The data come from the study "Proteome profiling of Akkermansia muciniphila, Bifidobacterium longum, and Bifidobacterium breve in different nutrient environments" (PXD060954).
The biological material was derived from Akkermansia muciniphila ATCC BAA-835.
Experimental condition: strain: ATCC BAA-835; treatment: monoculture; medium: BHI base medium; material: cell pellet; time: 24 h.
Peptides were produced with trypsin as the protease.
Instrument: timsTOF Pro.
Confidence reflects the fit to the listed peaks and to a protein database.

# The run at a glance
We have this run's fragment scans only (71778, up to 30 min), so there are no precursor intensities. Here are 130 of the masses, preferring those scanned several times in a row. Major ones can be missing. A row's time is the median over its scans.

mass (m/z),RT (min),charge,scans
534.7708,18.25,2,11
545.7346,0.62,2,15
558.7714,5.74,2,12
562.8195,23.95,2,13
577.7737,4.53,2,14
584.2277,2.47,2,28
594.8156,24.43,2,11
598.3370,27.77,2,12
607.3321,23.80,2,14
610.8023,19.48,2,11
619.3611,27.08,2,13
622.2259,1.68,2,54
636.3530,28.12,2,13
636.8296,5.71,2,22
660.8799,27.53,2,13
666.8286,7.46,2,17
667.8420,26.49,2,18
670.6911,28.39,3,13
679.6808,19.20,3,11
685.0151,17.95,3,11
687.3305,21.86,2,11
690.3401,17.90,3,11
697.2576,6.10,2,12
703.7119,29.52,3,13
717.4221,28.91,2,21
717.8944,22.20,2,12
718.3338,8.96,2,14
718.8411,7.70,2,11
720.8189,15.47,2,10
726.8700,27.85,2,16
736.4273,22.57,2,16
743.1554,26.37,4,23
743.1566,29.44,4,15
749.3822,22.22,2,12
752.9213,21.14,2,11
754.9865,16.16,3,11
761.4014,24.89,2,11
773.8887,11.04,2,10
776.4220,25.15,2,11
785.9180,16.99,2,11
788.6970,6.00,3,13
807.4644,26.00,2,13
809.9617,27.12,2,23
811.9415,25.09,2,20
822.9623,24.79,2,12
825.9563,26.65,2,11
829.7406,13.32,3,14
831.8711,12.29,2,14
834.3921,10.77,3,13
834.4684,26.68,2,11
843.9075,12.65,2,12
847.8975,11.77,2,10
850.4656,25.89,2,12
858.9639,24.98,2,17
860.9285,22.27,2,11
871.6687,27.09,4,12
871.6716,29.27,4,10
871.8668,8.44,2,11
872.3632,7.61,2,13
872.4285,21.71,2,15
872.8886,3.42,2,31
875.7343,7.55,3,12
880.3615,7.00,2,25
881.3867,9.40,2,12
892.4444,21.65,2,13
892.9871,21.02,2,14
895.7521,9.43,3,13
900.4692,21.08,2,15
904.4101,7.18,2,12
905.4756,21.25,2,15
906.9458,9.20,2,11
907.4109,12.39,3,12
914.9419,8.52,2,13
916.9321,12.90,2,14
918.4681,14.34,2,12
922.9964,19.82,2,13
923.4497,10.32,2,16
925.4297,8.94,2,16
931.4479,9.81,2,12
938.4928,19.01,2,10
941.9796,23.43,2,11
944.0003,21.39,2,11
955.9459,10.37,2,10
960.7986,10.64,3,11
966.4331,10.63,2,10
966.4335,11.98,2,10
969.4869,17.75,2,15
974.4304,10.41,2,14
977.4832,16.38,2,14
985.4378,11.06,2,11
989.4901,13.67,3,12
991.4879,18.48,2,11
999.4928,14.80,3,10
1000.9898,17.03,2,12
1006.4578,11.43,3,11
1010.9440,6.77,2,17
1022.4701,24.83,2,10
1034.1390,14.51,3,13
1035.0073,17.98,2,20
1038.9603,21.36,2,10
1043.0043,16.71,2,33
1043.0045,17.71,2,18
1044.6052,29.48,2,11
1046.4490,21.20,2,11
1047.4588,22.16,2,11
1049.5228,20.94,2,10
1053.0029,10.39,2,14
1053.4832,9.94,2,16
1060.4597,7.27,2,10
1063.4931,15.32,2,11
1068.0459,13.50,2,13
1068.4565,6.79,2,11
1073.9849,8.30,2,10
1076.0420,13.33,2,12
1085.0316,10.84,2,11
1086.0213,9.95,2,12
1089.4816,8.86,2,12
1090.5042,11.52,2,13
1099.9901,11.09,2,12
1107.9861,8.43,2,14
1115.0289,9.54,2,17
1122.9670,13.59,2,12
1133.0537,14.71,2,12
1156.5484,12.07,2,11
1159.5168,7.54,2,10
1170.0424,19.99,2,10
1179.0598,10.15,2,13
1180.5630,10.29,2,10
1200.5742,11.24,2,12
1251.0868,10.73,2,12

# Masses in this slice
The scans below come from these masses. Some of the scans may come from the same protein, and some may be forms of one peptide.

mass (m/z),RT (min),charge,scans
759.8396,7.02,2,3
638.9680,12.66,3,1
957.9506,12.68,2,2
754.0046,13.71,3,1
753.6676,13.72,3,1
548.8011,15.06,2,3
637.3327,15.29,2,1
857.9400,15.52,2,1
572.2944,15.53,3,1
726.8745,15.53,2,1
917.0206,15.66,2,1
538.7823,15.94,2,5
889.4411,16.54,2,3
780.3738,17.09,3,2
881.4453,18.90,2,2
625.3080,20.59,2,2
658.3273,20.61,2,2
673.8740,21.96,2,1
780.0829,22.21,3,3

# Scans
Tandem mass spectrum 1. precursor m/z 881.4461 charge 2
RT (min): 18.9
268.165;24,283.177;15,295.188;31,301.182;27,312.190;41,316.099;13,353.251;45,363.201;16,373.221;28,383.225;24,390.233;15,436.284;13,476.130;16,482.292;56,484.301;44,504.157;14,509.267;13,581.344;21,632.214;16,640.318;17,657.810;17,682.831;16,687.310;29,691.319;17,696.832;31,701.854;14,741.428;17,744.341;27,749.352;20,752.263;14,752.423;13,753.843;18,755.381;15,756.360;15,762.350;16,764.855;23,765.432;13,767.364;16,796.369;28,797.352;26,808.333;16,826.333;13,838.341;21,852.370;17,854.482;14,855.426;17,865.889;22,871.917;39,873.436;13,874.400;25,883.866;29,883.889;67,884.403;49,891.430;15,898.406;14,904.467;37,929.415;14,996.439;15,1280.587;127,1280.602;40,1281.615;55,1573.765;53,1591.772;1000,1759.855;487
Interpreted peaks:
- 1280.59: y11
- 691.32: y12 2+ +T
- 1591.77: y14 +PL
- 268.17: b3 +AVP
- 482.29: b5 +LT
- 1573.77: y14-H2O
- 312.19: internal-PLT
Putative peptide: AVPLTPGQTLDMEAYR
Conf.: 70%
Also possible: something unlisted, probability 30%
Protein: Cysteine desulfurase (Amuc_0193, B2UM88), if the peptide is right

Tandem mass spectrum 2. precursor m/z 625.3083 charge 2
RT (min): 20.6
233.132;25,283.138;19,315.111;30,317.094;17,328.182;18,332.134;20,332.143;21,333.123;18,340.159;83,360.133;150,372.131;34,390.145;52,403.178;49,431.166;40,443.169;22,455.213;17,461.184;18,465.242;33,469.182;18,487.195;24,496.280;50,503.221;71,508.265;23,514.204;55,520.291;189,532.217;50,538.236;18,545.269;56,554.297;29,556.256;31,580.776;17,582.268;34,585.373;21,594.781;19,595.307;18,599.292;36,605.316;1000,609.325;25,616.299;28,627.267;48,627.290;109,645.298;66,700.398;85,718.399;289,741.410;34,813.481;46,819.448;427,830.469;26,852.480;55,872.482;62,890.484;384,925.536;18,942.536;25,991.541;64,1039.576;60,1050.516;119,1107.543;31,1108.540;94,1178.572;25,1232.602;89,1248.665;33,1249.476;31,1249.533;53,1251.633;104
Interpreted peaks:
- 508.27: y3 +FWR
- 605.32: y4 +P
- 718.40: y5 +L
- 819.45: y6 +T
- 890.48: y7 +A
- 1050.52: y8 +C[+57.0215]
- 1107.54: y9 +G
- 1178.57: y10 +A
- 360.13: b4
- 431.17: b5 +A
- 532.22: b6 +T
- 645.30: b7 +L
- 872.48: y7-H2O
- 545.27: y9-H2O 2+
- 514.20: b6-H2O
- 627.29: b7-H2O
- 616.30: p-H2O 2+
- 315.11: internal-C[+57.0215]AT-H2O
- 333.12: internal-C[+57.0215]AT
- 390.15: internal-GC[+57.0215]AT
Putative peptide: AAGC[+57.0215]ATLPFWR
Conf.: 99%
Protein: Transcriptional regulator, BadM/Rrf2 family (Amuc_2012, B2UP51)

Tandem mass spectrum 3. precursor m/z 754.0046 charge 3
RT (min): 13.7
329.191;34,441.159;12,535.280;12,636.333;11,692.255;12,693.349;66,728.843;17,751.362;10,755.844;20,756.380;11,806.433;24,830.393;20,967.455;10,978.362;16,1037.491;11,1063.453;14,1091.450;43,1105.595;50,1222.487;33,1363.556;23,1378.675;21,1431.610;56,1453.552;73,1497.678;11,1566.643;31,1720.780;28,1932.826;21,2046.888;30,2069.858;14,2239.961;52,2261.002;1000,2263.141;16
Interpreted peaks:
- 535.28: y5
- 636.33: y6 +T
- 693.35: y7 +G
- 806.43: y8 +L
- 1037.49: y10 +C[+57.0215]A
- 1378.68: y13 +PLM
- 441.16: b7 2+
- 978.36: b8 +P
- 1091.45: b9 +L
- 1222.49: b10 +M
- 1453.55: b12 +C[+57.0215]A
- 1566.64: b13 +L
- 1063.45: a9
Putative peptide: TGHHC[+57.0215]C[+57.0215]QPLMC[+57.0215]ALGTTGTTR as its M+1 isotope
Conf.: 90%
Protein: Cysteine desulfurase (Amuc_0193, B2UM88)

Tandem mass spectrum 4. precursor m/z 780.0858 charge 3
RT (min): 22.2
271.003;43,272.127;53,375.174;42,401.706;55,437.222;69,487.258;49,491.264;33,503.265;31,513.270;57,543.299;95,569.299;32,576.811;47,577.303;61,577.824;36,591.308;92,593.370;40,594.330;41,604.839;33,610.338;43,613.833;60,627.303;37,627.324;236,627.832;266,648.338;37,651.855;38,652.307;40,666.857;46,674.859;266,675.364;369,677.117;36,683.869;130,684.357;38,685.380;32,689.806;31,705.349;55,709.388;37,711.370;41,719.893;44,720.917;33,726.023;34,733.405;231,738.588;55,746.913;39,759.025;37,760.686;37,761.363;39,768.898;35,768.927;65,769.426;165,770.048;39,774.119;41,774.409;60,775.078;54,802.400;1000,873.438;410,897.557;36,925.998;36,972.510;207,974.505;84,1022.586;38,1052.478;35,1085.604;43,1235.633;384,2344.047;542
Interpreted peaks:
- 591.31: y5
- 705.35: y6 +N
- 802.40: y7 +P
- 401.71: y7 2+
- 873.44: y8 +A
- 437.22: y8 2+
- 972.51: y9 +V
- 1085.60: y10 +L
- 543.30: y10 2+
- 576.81: b11 2+
- 627.32: b12 2+ +T
- 683.87: b13 2+ +L
- 733.41: b14 2+ +V
- 768.93: b15 2+ +A
- 1235.63: b12-H2O
- 674.86: b13-H2O 2+
- 774.41: p-NH3 3+
- 675.36: b13-H2O 2+ M+1
Putative peptide: EAFSPHGLTLVTLVAPNTSVER
Conf.: 90%
Protein: Tryptophan synthase alpha chain (trpA, B2ULH0)

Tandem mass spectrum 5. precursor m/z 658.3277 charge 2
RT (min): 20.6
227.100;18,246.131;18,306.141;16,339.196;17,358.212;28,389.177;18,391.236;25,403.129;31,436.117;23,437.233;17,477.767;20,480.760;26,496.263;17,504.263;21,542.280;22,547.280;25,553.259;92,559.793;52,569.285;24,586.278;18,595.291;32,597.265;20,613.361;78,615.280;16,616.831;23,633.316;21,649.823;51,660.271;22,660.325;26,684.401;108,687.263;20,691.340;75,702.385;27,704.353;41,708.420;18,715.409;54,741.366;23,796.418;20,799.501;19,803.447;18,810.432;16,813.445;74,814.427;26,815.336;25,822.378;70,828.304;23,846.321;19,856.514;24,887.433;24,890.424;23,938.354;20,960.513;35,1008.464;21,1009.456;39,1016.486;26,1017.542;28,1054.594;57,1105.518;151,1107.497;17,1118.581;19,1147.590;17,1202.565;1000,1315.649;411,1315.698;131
Interpreted peaks:
- 391.24: y3 +MIK
- 691.34: y7
- 822.38: y8 +M
- 1008.46: y9 +W
- 1105.52: y10 +P
- 553.26: y10 2+
- 1202.57: y11 +P
- 649.82: p-NH3 2+
- 1315.65: p
Putative peptide: LPPWMGGGEMIK
Conf.: 99%
Protein: Cysteine desulfurase (Amuc_0193, B2UM88)

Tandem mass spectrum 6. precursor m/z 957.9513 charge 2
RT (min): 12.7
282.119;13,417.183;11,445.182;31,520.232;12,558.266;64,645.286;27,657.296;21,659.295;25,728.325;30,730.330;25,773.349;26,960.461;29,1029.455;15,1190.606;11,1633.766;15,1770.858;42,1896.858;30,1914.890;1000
Interpreted peaks:
- 520.23: y4
- 657.30: y5 +H
- 728.33: y6 +A
- 1029.46: y9 +ATE
- 1633.77: y14
- 1770.86: y15 +H
- 282.12: b3 +GSH
- 445.18: b4 +Y
- 558.27: b5 +L
- 773.35: b7 +SQ
- 1914.89: p
Putative peptide: GSHYLSQLATEAHEESR
Conf.: 99%
Protein: Cysteine desulfurase (Amuc_0193, B2UM88)

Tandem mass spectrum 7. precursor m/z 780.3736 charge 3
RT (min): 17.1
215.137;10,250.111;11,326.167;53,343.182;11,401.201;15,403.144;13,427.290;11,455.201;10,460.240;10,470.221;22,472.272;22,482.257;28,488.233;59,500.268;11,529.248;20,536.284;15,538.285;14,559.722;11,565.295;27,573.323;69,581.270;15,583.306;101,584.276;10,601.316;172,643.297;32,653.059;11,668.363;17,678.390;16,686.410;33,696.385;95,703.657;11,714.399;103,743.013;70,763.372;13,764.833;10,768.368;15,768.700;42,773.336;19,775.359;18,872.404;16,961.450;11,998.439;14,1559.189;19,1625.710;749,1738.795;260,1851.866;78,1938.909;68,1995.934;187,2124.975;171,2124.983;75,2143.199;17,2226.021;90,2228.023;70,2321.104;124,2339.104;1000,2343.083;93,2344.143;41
Interpreted peaks:
- 529.25: y4
- 643.30: y5 +N
- 455.20: y7 2+ +HE
- 764.83: y13 2+
- 1625.71: y14 +P
- 1738.80: y15 +L
- 1851.87: y16 +L
- 1938.91: y17 +S
- 1995.93: y18 +G
- 2124.98: y19 +E
- 2226.02: y20 +T
- 215.14: b2 +LT
- 401.20: b4 +EG
- 488.23: b5 +S
- 601.32: b6 +L
- 714.40: b7 +L
- 961.45: y17-NH3 2+
- 326.17: b3-H2O
- 470.22: b5-H2O
- 583.31: b6-H2O
- 696.39: b7-H2O
- 460.24: a5
- 573.32: a6
- 686.41: a7
- 2339.10: p
Putative peptide: LTEGSLLPLSC[+57.0215]TASHENPC[+57.0215]PR
Conf.: 99%
Protein: Transcriptional regulator, BadM/Rrf2 family (Amuc_2012, B2UP51)

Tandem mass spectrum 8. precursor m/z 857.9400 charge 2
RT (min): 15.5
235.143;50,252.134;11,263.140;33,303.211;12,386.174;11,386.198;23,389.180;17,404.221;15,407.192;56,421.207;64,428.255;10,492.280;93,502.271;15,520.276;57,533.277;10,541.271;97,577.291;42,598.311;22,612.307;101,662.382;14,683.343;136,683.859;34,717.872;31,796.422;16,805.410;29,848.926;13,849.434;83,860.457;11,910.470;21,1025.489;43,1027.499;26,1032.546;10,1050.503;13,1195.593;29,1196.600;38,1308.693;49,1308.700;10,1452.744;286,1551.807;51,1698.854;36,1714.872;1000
Interpreted peaks:
- 404.22: y3 +EQK
- 541.27: y4 +H
- 612.31: y5 +A
- 683.34: y6 +A
- 796.42: y7 +I
- 910.47: y8 +N
- 1025.49: y9 +D
- 1195.59: y11 +GL
- 598.31: y11 2+
- 1308.69: y12 +L
- 1452.74: y14 +SG
- 1551.81: y15 +V
- 263.14: b2 +YV
- 407.19: b4 +SG
- 520.28: b5 +L
- 577.29: b6 +G
- 805.41: b8 +LD
- 1032.55: b10 +NI
- 386.20: y3-H2O
- 717.87: y14-H2O 2+
- 389.18: b4-H2O
- 502.27: b5-H2O
- 235.14: a2
- 492.28: a5
- 848.93: p-H2O 2+
- 849.43: p-NH3 2+
- 1714.87: p
- 1196.60: y11 M+1
Putative peptide: YVSGLGLDNIAAHEQK
Conf.: 99%
Protein: Cysteine desulfurase (Amuc_0193, B2UM88)

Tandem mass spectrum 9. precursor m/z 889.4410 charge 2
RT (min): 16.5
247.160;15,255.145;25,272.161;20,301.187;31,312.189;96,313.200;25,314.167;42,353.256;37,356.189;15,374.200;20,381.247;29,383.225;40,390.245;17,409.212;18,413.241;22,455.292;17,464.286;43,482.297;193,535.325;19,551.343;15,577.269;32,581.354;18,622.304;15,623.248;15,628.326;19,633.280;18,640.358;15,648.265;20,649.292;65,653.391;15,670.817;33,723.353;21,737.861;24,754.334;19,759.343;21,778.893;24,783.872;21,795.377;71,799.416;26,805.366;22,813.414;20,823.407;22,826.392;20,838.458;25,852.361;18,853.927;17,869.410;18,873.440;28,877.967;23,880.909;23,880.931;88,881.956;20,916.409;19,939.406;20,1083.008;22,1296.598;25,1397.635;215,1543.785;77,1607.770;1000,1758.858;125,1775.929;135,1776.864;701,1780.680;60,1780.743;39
Interpreted peaks:
- 409.21: y3 +AYR
- 1296.60: y11
- 1397.64: y12 +T
- 1607.77: y14 +PL
- 853.93: y15 2+ +V
- 381.25: b4
- 482.30: b5 +T
- 795.38: y14-H2O 2+
- 464.29: b5-H2O
- 353.26: a4
- 880.93: p-NH3 2+
- 312.19: internal-PLT
Putative peptide: AVPLTPGQTLDM[+15.9949]EAYR
Conf.: 90%
Protein: Cysteine desulfurase (Amuc_0193, B2UM88)

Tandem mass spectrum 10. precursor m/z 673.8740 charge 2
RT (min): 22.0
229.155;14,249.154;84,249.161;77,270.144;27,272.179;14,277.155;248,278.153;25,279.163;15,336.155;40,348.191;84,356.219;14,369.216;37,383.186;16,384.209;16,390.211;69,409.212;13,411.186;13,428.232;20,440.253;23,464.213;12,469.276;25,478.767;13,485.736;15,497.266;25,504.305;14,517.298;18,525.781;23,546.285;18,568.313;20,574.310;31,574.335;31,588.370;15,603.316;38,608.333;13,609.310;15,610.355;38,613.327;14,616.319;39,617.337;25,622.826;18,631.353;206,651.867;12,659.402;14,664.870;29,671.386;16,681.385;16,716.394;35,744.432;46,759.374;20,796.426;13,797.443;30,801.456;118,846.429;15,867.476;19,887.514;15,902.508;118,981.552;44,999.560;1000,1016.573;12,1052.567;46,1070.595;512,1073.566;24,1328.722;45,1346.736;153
Interpreted peaks:
- 390.21: y3 +WGK
- 574.34: y5 +AL
- 631.35: y6 +G
- 744.43: y7 +I
- 801.46: y8 +G
- 902.51: y9 +T
- 999.56: y10 +P
- 1070.60: y11 +A
- 617.34: y12 2+ +Y
- 277.16: b2 +LY
- 348.19: b3 +A
- 546.29: b5 +PT
- 603.32: b6 +G
- 716.39: b7 +I
- 981.55: y10-H2O
- 608.33: y12-H2O 2+
- 249.16: a2
- 664.87: p-H2O 2+
- 1346.74: p
- 270.14: internal-APT
- 497.27: internal-PTGIGA
Putative peptide: LYAPTGIGALWGK
Conf.: 99%
Protein: Cysteine desulfurase (Amuc_0193, B2UM88)

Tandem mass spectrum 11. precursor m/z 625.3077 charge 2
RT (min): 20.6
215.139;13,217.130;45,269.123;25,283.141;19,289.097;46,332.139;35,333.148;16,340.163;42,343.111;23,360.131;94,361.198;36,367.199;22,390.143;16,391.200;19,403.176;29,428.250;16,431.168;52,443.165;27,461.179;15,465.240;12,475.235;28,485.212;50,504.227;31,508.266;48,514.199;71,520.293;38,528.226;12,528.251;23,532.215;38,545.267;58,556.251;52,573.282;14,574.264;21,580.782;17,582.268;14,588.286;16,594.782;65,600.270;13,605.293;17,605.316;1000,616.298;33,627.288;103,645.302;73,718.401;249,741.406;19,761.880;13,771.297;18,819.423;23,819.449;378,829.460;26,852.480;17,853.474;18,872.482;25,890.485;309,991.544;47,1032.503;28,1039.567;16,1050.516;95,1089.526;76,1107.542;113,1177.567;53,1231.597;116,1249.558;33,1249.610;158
Same precursor as scan 2 and at about the same time. Recurring here: that scan's b7, y3, y4, y5, y6, y7, y8 and y9.
Interpreted peaks:
- 361.20: y2 +WR
- 508.27: y3 +F
- 605.32: y4 +P
- 718.40: y5 +L
- 819.45: y6 +T
- 890.49: y7 +A
- 1050.52: y8 +C[+57.0215]
- 1107.54: y9 +G
- 360.13: b4
- 431.17: b5 +A
- 532.22: b6 +T
- 645.30: b7 +L
- 588.29: y4-NH3
- 872.48: y7-H2O
- 1032.50: y8-H2O
- 1089.53: y9-H2O
- 545.27: y9-H2O 2+
- 580.78: y10-H2O 2+
- 514.20: b6-H2O
- 627.29: b7-H2O
- 332.14: a4
- 403.18: a5
- 616.30: p-H2O 2+
- 1249.61: p
- 215.14: internal-TL
- 289.10: internal-AGC[+57.0215]
- 390.14: internal-GC[+57.0215]AT
Putative peptide: AAGC[+57.0215]ATLPFWR
Conf.: 99%
Protein: Transcriptional regulator, BadM/Rrf2 family (Amuc_2012, B2UP51)

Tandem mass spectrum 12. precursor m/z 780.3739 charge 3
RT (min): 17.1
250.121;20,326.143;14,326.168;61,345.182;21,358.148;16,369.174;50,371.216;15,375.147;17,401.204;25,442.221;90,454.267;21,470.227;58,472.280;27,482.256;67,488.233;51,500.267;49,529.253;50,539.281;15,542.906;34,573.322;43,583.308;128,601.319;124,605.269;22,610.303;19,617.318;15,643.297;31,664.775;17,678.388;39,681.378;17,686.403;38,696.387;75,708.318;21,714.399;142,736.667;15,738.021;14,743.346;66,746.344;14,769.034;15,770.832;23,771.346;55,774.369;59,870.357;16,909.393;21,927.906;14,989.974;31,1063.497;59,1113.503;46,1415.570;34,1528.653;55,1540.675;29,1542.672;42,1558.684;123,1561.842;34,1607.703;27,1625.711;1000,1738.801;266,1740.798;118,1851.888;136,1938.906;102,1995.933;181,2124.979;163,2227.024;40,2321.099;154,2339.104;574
Same precursor as scan 7 and at about the same time. Shared peaks include scan 7's y4, y5, y14, y15, y16, y17, y18 and y19.
Interpreted peaks:
- 529.25: y4
- 643.30: y5 +N
- 909.39: y7 +HE
- 664.78: y11 2+
- 1415.57: y12 +S
- 1528.65: y13 +L
- 1625.71: y14 +P
- 1738.80: y15 +L
- 1851.89: y16 +L
- 1938.91: y17 +S
- 1995.93: y18 +G
- 2124.98: y19 +E
- 1113.50: y20 2+ +T
- 401.20: b4
- 488.23: b5 +S
- 601.32: b6 +L
- 714.40: b7 +L
- 1607.70: y14-H2O
- 326.17: b3-H2O
- 470.23: b5-H2O
- 583.31: b6-H2O
- 696.39: b7-H2O
- 573.32: a6
- 686.40: a7
- 774.37: p-H2O 3+
- 2339.10: p
- 375.15: internal-TEGS
Putative peptide: LTEGSLLPLSC[+57.0215]TASHENPC[+57.0215]PR
Conf.: 99%
Protein: Transcriptional regulator, BadM/Rrf2 family (Amuc_2012, B2UP51)

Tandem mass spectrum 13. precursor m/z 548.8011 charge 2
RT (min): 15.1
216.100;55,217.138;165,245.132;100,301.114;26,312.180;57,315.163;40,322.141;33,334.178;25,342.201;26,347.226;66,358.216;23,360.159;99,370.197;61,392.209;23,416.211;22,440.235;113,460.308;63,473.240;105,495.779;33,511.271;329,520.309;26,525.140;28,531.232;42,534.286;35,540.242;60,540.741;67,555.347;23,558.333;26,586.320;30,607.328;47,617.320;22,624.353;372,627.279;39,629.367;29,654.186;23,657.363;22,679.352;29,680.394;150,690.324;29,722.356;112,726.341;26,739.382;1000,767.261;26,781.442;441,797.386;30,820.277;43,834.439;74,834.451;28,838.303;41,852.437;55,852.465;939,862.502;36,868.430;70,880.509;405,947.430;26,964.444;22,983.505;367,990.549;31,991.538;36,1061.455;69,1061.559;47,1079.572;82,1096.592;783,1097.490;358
Interpreted peaks:
- 312.18: y2 +HR
- 440.24: y3 +Q
- 511.27: y4 +A
- 624.35: y5 +L
- 739.38: y6 +D
- 370.20: y6 2+
- 852.47: y7 +I
- 983.51: y8 +M
- 245.13: b2 +LM
- 358.22: b3 +I
- 473.24: b4 +D
- 586.32: b5 +L
- 657.36: b6 +A
- 607.33: y5-NH3
- 722.36: y6-NH3
- 834.45: y7-H2O
- 217.14: a2
- 558.33: a5
- 629.37: a6
- 1096.59: p
- 342.20: internal-IDL
- 360.16: internal-MID
Putative peptide: LMIDLAQHR
Conf.: 99%
Protein: Transcriptional regulator, BadM/Rrf2 family (Amuc_2012, B2UP51)
Probably co-isolated: SQVTGYLLSK [z=2] - b3 315.16, y3 347.23, b4 416.21, y4 460.31, y6 680.39, y7 781.44, y8 880.51

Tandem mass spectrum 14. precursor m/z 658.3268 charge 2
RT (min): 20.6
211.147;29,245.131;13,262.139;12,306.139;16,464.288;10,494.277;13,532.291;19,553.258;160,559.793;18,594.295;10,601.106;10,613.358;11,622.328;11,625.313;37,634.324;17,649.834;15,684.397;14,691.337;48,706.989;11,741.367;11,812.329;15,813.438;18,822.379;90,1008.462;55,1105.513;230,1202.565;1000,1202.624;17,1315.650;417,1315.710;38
The same precursor as scan 5 and at about the same time. Recurring here: scan 5's y7, y8, y9, y10, y10 2+ and y11.
Interpreted peaks:
- 634.32: y6
- 691.34: y7 +G
- 822.38: y8 +M
- 1008.46: y9 +W
- 1105.51: y10 +P
- 553.26: y10 2+
- 1202.57: y11 +P
- 211.15: b2 +LP
- 494.28: b4 +PW
- 625.31: b5 +M
- 1315.65: p
- 245.13: internal-MI
Putative peptide: LPPWMGGGEMIK
Conf.: 99%
Protein: Cysteine desulfurase (Amuc_0193, B2UM88)

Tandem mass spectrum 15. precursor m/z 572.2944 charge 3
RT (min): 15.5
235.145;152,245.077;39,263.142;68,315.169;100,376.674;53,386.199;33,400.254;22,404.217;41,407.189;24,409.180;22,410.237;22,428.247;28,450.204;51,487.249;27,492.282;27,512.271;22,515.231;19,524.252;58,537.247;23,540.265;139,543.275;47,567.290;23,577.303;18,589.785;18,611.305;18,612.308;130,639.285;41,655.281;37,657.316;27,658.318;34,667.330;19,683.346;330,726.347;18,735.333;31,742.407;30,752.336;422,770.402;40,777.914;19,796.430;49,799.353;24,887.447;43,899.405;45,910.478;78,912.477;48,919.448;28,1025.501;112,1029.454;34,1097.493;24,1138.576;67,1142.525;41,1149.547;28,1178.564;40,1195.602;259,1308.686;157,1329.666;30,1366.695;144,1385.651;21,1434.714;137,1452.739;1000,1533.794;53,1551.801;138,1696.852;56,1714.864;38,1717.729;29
The same neutral mass as scan 8, in a different charge state and at about the same time. The peaks in common include scan 8's y6, y7, y8, y9, y11, y12, y14 and y15.
Interpreted peaks:
- 404.22: y3 +EQK
- 612.31: y5 +AH
- 683.35: y6 +A
- 796.43: y7 +I
- 910.48: y8 +N
- 1025.50: y9 +D
- 1138.58: y10 +L
- 1195.60: y11 +G
- 1308.69: y12 +L
- 1452.74: y14 +SG
- 1551.80: y15 +V
- 263.14: b2 +YV
- 407.19: b4 +SG
- 577.30: b6 +LG
- 919.45: b9 +LDN
- 386.20: y3-H2O
- 524.25: y4-NH3
- 1178.56: y11-NH3
- 589.79: y11-NH3 2+
- 1434.71: y14-H2O
- 1533.79: y15-H2O
- 235.15: a2
- 1714.86: p
- 409.18: internal-AAHE
Putative peptide: YVSGLGLDNIAAHEQK
Conf.: 99%
Protein: Cysteine desulfurase (Amuc_0193, B2UM88)

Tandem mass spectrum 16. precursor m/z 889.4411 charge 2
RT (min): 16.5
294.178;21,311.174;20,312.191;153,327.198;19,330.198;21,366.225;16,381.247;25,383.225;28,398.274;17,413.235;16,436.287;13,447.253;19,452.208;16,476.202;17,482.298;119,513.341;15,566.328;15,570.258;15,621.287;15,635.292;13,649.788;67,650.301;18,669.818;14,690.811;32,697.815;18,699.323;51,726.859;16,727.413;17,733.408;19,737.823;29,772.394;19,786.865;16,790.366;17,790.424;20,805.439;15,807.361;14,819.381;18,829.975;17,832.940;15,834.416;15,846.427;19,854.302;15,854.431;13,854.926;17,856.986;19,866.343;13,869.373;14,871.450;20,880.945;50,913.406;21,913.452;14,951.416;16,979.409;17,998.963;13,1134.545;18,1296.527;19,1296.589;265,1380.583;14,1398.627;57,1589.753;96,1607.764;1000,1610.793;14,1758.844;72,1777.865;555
The same precursor as scan 9 and at about the same time. Shared peaks include scan 9's b4, b5, y11 and y14.
Interpreted peaks:
- 913.41: y7
- 1296.59: y11
- 699.32: y12 2+ +T
- 1607.76: y14 +PL
- 381.25: b4
- 482.30: b5 +T
- 690.81: y12-NH3 2+
- 1589.75: y14-H2O
- 312.19: internal-PLT
Putative peptide: AVPLTPGQTLDM[+15.9949]EAYR
Conf.: 90%
Protein: Cysteine desulfurase (Amuc_0193, B2UM88)

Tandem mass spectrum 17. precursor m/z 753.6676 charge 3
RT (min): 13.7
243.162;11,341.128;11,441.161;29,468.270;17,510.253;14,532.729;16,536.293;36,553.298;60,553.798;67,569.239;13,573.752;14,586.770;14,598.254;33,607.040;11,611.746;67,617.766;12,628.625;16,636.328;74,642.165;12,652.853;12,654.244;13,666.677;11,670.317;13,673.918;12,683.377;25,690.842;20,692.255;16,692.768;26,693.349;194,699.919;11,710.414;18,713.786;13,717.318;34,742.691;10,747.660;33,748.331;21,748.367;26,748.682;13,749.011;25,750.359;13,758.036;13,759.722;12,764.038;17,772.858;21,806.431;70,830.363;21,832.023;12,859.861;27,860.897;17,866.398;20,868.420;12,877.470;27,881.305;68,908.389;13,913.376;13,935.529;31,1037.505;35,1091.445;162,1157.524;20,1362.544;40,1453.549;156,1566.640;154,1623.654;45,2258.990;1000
Interpreted peaks:
- 636.33: y6
- 693.35: y7 +G
- 806.43: y8 +L
- 877.47: y9 +A
- 1037.51: y10 +C[+57.0215]
- 881.31: b7
- 441.16: b7 2+
- 1091.45: b9 +PL
- 611.75: b10 2+ +M
- 1453.55: b12 +C[+57.0215]A
- 1566.64: b13 +L
- 1623.65: b14 +G
- 913.38: b16 2+ +TT
- 510.25: y10-H2O 2+
- 747.66: p-H2O 3+
Putative peptide: TGHHC[+57.0215]C[+57.0215]QPLMC[+57.0215]ALGTTGTTR
Conf.: 90%
Protein: Cysteine desulfurase (Amuc_0193, B2UM88)

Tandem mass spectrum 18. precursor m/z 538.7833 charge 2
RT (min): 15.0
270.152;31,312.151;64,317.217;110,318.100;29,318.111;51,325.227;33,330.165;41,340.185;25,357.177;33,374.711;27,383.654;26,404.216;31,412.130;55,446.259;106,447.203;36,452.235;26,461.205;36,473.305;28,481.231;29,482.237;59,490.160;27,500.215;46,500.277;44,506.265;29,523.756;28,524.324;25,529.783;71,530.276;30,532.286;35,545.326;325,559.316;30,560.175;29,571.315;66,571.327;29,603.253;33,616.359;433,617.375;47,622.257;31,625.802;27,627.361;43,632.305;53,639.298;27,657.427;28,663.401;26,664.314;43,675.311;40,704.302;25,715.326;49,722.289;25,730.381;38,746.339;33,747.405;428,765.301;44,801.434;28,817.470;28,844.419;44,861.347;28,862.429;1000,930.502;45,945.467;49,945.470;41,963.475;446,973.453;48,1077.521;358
Interpreted peaks:
- 317.22: y3 +GLK
- 446.26: y4 +E
- 545.33: y5 +V
- 616.36: y6 +A
- 747.41: y7 +M
- 862.43: y8 +D
- 963.48: y9 +T
- 482.24: y9 2+
- 330.17: b3 +LTD
- 461.21: b4 +M
- 730.38: y7-NH3
- 844.42: y8-H2O
- 945.47: y9-H2O
- 312.15: b3-H2O
- 529.78: p-H2O 2+
- 530.28: p-NH3 2+
- 318.11: internal-DMA
- 357.18: internal-AVEG
Putative peptide: LTDMAVEGLK
Conf.: 99%
Protein: Cysteine desulfurase (Amuc_0193, B2UM88)

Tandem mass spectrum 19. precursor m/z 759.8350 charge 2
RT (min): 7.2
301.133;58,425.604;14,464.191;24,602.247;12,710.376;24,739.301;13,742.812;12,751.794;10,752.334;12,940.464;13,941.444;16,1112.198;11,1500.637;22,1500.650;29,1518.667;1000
Interpreted peaks:
- 710.38: y6
- 940.46: y8 +TE
- 301.13: b2 +HY
- 464.19: b3 +Y
- 1518.67: p
Putative peptide: HYYDTENANVHR
Conf.: 90%
Protein: Cysteine desulfurase (Amuc_0193, B2UM88)

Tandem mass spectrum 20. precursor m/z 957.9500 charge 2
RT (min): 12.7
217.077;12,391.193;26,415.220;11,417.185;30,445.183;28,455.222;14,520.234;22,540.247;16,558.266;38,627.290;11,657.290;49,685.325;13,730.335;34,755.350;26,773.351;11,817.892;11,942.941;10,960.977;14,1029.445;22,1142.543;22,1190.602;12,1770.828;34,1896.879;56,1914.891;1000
Same precursor as scan 6 and at about the same time. Recurring here: scan 6's b4, b5, b7, y4, y5, y9 and y15.
Interpreted peaks:
- 391.19: y3 +ESR
- 520.23: y4 +E
- 657.29: y5 +H
- 1029.45: y9
- 1142.54: y10 +L
- 1770.83: y15
- 445.18: b4
- 558.27: b5 +L
- 773.35: b7 +SQ
- 540.25: b5-H2O
- 627.29: b6-H2O
- 755.35: b7-H2O
- 417.19: a4
- 1914.89: p
- 415.22: internal-LATE
Putative peptide: GSHYLSQLATEAHEESR
Conf.: 99%
Protein: Cysteine desulfurase (Amuc_0193, B2UM88)

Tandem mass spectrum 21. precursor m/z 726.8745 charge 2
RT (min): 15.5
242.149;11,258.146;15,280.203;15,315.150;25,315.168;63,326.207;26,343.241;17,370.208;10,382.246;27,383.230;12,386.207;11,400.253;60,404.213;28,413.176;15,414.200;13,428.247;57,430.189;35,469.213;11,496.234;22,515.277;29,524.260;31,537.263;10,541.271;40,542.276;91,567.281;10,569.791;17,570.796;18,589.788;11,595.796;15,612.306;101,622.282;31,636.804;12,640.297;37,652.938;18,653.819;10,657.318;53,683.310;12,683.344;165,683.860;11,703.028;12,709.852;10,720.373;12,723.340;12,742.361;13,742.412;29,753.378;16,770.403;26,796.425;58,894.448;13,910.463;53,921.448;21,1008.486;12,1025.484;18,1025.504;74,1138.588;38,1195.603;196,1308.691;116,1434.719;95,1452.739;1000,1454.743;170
Against scan 15, the neutral mass is about 262.13 Da lighter. Recurring here: that scan's y5, y6, y7, y8, y9, y10, y11 and y12. Shifted by that mass: scan 15's b6 to 315.17 (b4 here), b9 to 657.32 (b7 here).
Interpreted peaks:
- 404.21: y3 +EQK
- 541.27: y4 +H
- 612.31: y5 +A
- 683.34: y6 +A
- 796.43: y7 +I
- 910.46: y8 +N
- 1025.50: y9 +D
- 1138.59: y10 +L
- 569.79: y10 2+
- 1195.60: y11 +G
- 1308.69: y12 +L
- 258.15: b3 +SGL
- 315.17: b4 +G
- 428.25: b5 +L
- 657.32: b7 +DN
- 770.40: b8 +I
- 589.79: b12 2+
- 653.82: b13 2+ +Q
- 386.21: y3-H2O
- 1008.49: y9-NH3
- 640.30: b7-NH3
- 753.38: b8-NH3
- 400.25: a5
- 1452.74: p
- 370.21: internal-NIAA
- 414.20: internal-DNIA
Putative peptide: SGLGLDNIAAHEQK
Conf.: 99%
Protein: Cysteine desulfurase (Amuc_0193, B2UM88)

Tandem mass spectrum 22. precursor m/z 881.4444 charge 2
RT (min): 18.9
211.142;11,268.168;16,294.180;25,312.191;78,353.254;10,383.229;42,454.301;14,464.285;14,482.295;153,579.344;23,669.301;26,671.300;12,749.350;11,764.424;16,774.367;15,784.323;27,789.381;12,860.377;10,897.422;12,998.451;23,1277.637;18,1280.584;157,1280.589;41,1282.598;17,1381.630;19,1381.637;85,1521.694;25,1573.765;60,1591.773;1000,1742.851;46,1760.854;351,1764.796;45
Against scan 9, this peptide measures about 15.99 Da lighter. The peaks in common include that scan's b5. Shifted by that mass: that scan's y11 to 1280.59, y12 to 1381.64, y14 to 1591.77.
Interpreted peaks:
- 669.30: y5
- 784.32: y6 +D
- 897.42: y7 +L
- 998.45: y8 +T
- 1280.59: y11 +PGQ
- 1381.64: y12 +T
- 1591.77: y14 +PL
- 268.17: b3 +AVP
- 482.30: b5 +LT
- 579.34: b6 +P
- 764.42: b8 +GQ
- 1573.77: y14-H2O
- 464.29: b5-H2O
- 454.30: a5
- 211.14: internal-PL
- 294.18: internal-PLT-H2O
- 312.19: internal-PLT
Putative peptide: AVPLTPGQTLDMEAYR
Conf.: 99%
Protein: Cysteine desulfurase (Amuc_0193, B2UM88)

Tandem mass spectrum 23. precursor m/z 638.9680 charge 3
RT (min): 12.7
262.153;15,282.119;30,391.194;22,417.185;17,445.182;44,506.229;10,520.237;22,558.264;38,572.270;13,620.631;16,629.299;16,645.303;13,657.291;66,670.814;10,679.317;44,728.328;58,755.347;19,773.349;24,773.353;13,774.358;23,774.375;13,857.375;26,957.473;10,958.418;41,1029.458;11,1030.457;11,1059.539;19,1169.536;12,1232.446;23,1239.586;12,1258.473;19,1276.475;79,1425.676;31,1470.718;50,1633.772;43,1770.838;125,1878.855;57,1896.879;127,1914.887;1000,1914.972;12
The same neutral mass as scan 20, in a different charge state and at about the same time. Shared peaks include that scan's b4, b5, b7, y3, y4, y5, y9 and y15.
Interpreted peaks:
- 262.15: y2 +SR
- 391.19: y3 +E
- 520.24: y4 +E
- 657.29: y5 +H
- 728.33: y6 +A
- 857.38: y7 +E
- 958.42: y8 +T
- 1029.46: y9 +A
- 679.32: y12 2+ +SQL
- 1470.72: y13 +L
- 1633.77: y14 +Y
- 1770.84: y15 +H
- 282.12: b3 +GSH
- 445.18: b4 +Y
- 558.26: b5 +L
- 645.30: b6 +S
- 773.35: b7 +Q
- 957.47: b9 +LA
- 506.23: y9-H2O 2+
- 670.81: y12-NH3 2+
- 755.35: b7-H2O
- 1169.54: b11-H2O
- 417.19: a4
- 1914.89: p
- 1030.46: y9 M+1
Putative peptide: GSHYLSQLATEAHEESR
Conf.: 99%
Protein: Cysteine desulfurase (Amuc_0193, B2UM88)

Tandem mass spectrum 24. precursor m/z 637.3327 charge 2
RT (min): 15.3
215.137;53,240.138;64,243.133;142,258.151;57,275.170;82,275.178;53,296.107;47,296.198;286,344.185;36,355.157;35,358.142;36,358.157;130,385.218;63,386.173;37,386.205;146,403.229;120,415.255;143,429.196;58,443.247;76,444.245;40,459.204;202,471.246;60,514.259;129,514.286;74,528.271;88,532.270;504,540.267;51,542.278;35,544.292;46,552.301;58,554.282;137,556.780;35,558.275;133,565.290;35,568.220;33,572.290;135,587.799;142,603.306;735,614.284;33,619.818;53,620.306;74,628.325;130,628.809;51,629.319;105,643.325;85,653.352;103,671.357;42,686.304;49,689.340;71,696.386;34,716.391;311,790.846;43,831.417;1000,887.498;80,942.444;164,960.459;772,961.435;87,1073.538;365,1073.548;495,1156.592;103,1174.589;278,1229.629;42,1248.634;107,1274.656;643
Interpreted peaks:
- 275.17: y2 +QK
- 403.23: y3 +Q
- 532.27: y4 +E
- 603.31: y5 +A
- 716.39: y6 +L
- 831.42: y7 +D
- 960.46: y8 +E
- 1073.55: y9 +L
- 1174.59: y10 +T
- 587.80: y10 2+
- 443.25: b4
- 558.28: b5 +D
- 671.36: b6 +L
- 385.22: y3-H2O
- 386.21: y3-NH3
- 514.26: y4-H2O
- 942.44: y8-H2O
- 528.27: y9-H2O 2+
- 296.20: b3-H2O
- 540.27: b5-H2O
- 653.35: b6-H2O
- 415.26: a4
- 628.33: p-H2O 2+
- 215.14: internal-TL
- 243.13: internal-LE
- 358.16: internal-LED
- 429.20: internal-EDLA
- 459.20: internal-TLED
- 471.25: internal-LEDL
Putative peptide: VTLEDLAEQQK
Conf.: 99%
Protein: Transcriptional regulator, BadM/Rrf2 family (Amuc_2012, B2UP51)

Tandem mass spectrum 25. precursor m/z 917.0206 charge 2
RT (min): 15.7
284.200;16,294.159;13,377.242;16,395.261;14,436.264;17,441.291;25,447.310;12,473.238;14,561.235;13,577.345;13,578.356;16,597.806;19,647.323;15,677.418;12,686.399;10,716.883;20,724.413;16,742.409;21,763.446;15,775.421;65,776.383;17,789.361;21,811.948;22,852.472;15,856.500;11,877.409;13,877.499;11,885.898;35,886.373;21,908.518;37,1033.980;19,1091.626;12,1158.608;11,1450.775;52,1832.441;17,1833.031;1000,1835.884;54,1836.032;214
Interpreted peaks:
- 742.41: y7
- 1450.78: y14
- 775.42: y15 2+ +V
- 284.20: b3 +IVA
- 577.35: b6 +VGH
- 763.45: b8 +VS
- 877.50: b9 +N
- 1091.63: b11 +TL
- 724.41: y7-H2O
- 716.88: y14-H2O 2+
- 908.52: p-NH3 2+
- 1833.03: p
Putative peptide: IVAVGHVSNTLGTVNPVR
Conf.: 90%
Protein: Cysteine desulfurase (Amuc_0193, B2UM88)

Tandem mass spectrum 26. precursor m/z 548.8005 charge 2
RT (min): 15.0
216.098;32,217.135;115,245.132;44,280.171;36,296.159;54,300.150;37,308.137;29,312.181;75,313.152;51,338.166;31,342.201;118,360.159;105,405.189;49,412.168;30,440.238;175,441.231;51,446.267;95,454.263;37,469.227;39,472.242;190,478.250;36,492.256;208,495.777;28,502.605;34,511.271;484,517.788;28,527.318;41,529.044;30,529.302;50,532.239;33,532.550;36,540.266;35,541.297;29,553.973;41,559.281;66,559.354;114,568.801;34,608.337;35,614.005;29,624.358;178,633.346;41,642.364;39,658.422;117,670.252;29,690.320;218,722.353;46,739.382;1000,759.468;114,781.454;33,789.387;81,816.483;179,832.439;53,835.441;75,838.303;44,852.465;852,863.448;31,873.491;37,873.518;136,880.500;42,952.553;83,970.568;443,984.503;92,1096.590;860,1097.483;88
The same precursor as scan 13 and at about the same time. The peaks in common include that scan's b2, y2, y3, y4, y5, y6 and y7.
Interpreted peaks:
- 312.18: y2 +HR
- 440.24: y3 +Q
- 511.27: y4 +A
- 624.36: y5 +L
- 739.38: y6 +D
- 852.47: y7 +I
- 492.26: y8 2+ +M
- 245.13: b2 +LM
- 722.35: y6-NH3
- 835.44: y7-NH3
- 217.14: a2
- 1096.59: p
- 342.20: internal-IDL
- 360.16: internal-MID
Putative peptide: LMIDLAQHR
Conf.: 99%
Protein: Transcriptional regulator, BadM/Rrf2 family (Amuc_2012, B2UP51)

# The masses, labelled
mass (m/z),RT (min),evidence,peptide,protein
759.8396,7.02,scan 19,HYYDTENANVHR,Cysteine desulfurase (B2UM88)
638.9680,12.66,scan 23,GSHYLSQLATEAHEESR,Cysteine desulfurase (B2UM88)
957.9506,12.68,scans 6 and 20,GSHYLSQLATEAHEESR,Cysteine desulfurase (B2UM88)
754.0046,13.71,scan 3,TGHHC[+57.0215]C[+57.0215]QPLMC[+57.0215]ALGTTGTTR as its M+1 isotope,Cysteine desulfurase (B2UM88)
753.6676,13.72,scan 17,TGHHC[+57.0215]C[+57.0215]QPLMC[+57.0215]ALGTTGTTR,Cysteine desulfurase (B2UM88)
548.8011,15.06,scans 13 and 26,LMIDLAQHR,"Transcriptional regulator, BadM/Rrf2 family (B2UP51)"
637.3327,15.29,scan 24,VTLEDLAEQQK,"Transcriptional regulator, BadM/Rrf2 family (B2UP51)"
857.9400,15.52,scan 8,YVSGLGLDNIAAHEQK,Cysteine desulfurase (B2UM88)
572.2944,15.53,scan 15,YVSGLGLDNIAAHEQK,Cysteine desulfurase (B2UM88)
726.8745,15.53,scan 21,SGLGLDNIAAHEQK,Cysteine desulfurase (B2UM88)
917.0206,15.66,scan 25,IVAVGHVSNTLGTVNPVR,Cysteine desulfurase (B2UM88)
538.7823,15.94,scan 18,LTDMAVEGLK,Cysteine desulfurase (B2UM88)
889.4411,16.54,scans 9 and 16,AVPLTPGQTLDM[+15.9949]EAYR,Cysteine desulfurase (B2UM88)
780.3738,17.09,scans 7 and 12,LTEGSLLPLSC[+57.0215]TASHENPC[+57.0215]PR,"Transcriptional regulator, BadM/Rrf2 family (B2UP51)"
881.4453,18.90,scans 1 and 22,AVPLTPGQTLDMEAYR,Cysteine desulfurase (B2UM88)
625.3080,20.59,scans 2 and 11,AAGC[+57.0215]ATLPFWR,"Transcriptional regulator, BadM/Rrf2 family (B2UP51)"
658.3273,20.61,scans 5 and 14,LPPWMGGGEMIK,Cysteine desulfurase (B2UM88)
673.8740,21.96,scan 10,LYAPTGIGALWGK,Cysteine desulfurase (B2UM88)
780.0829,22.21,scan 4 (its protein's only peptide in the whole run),EAFSPHGLTLVTLVAPNTSVER,trpA (rests on one peptide)

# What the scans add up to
- Scans 2, 7, 11, 12, 13, 24 and 26: 4 peptides of Transcriptional regulator, BadM/Rrf2 family (Amuc_2012, B2UP51). These scans cover residues 14-22, 83-114 and 127-137 of its 147 residues.
- Scans 3, 5, 6, 8, 9, 10, 14, 15, 16, 17, 18, 19, 20, 21, 22, 23 and 25: 10 peptides of Cysteine desulfurase (Amuc_0193, B2UM88). These scans cover residues 44-72, 143-158, 167-184, 229-241, 248-259, 294-319 and 362-381 of its 408 residues. Scan 1 may belong here too.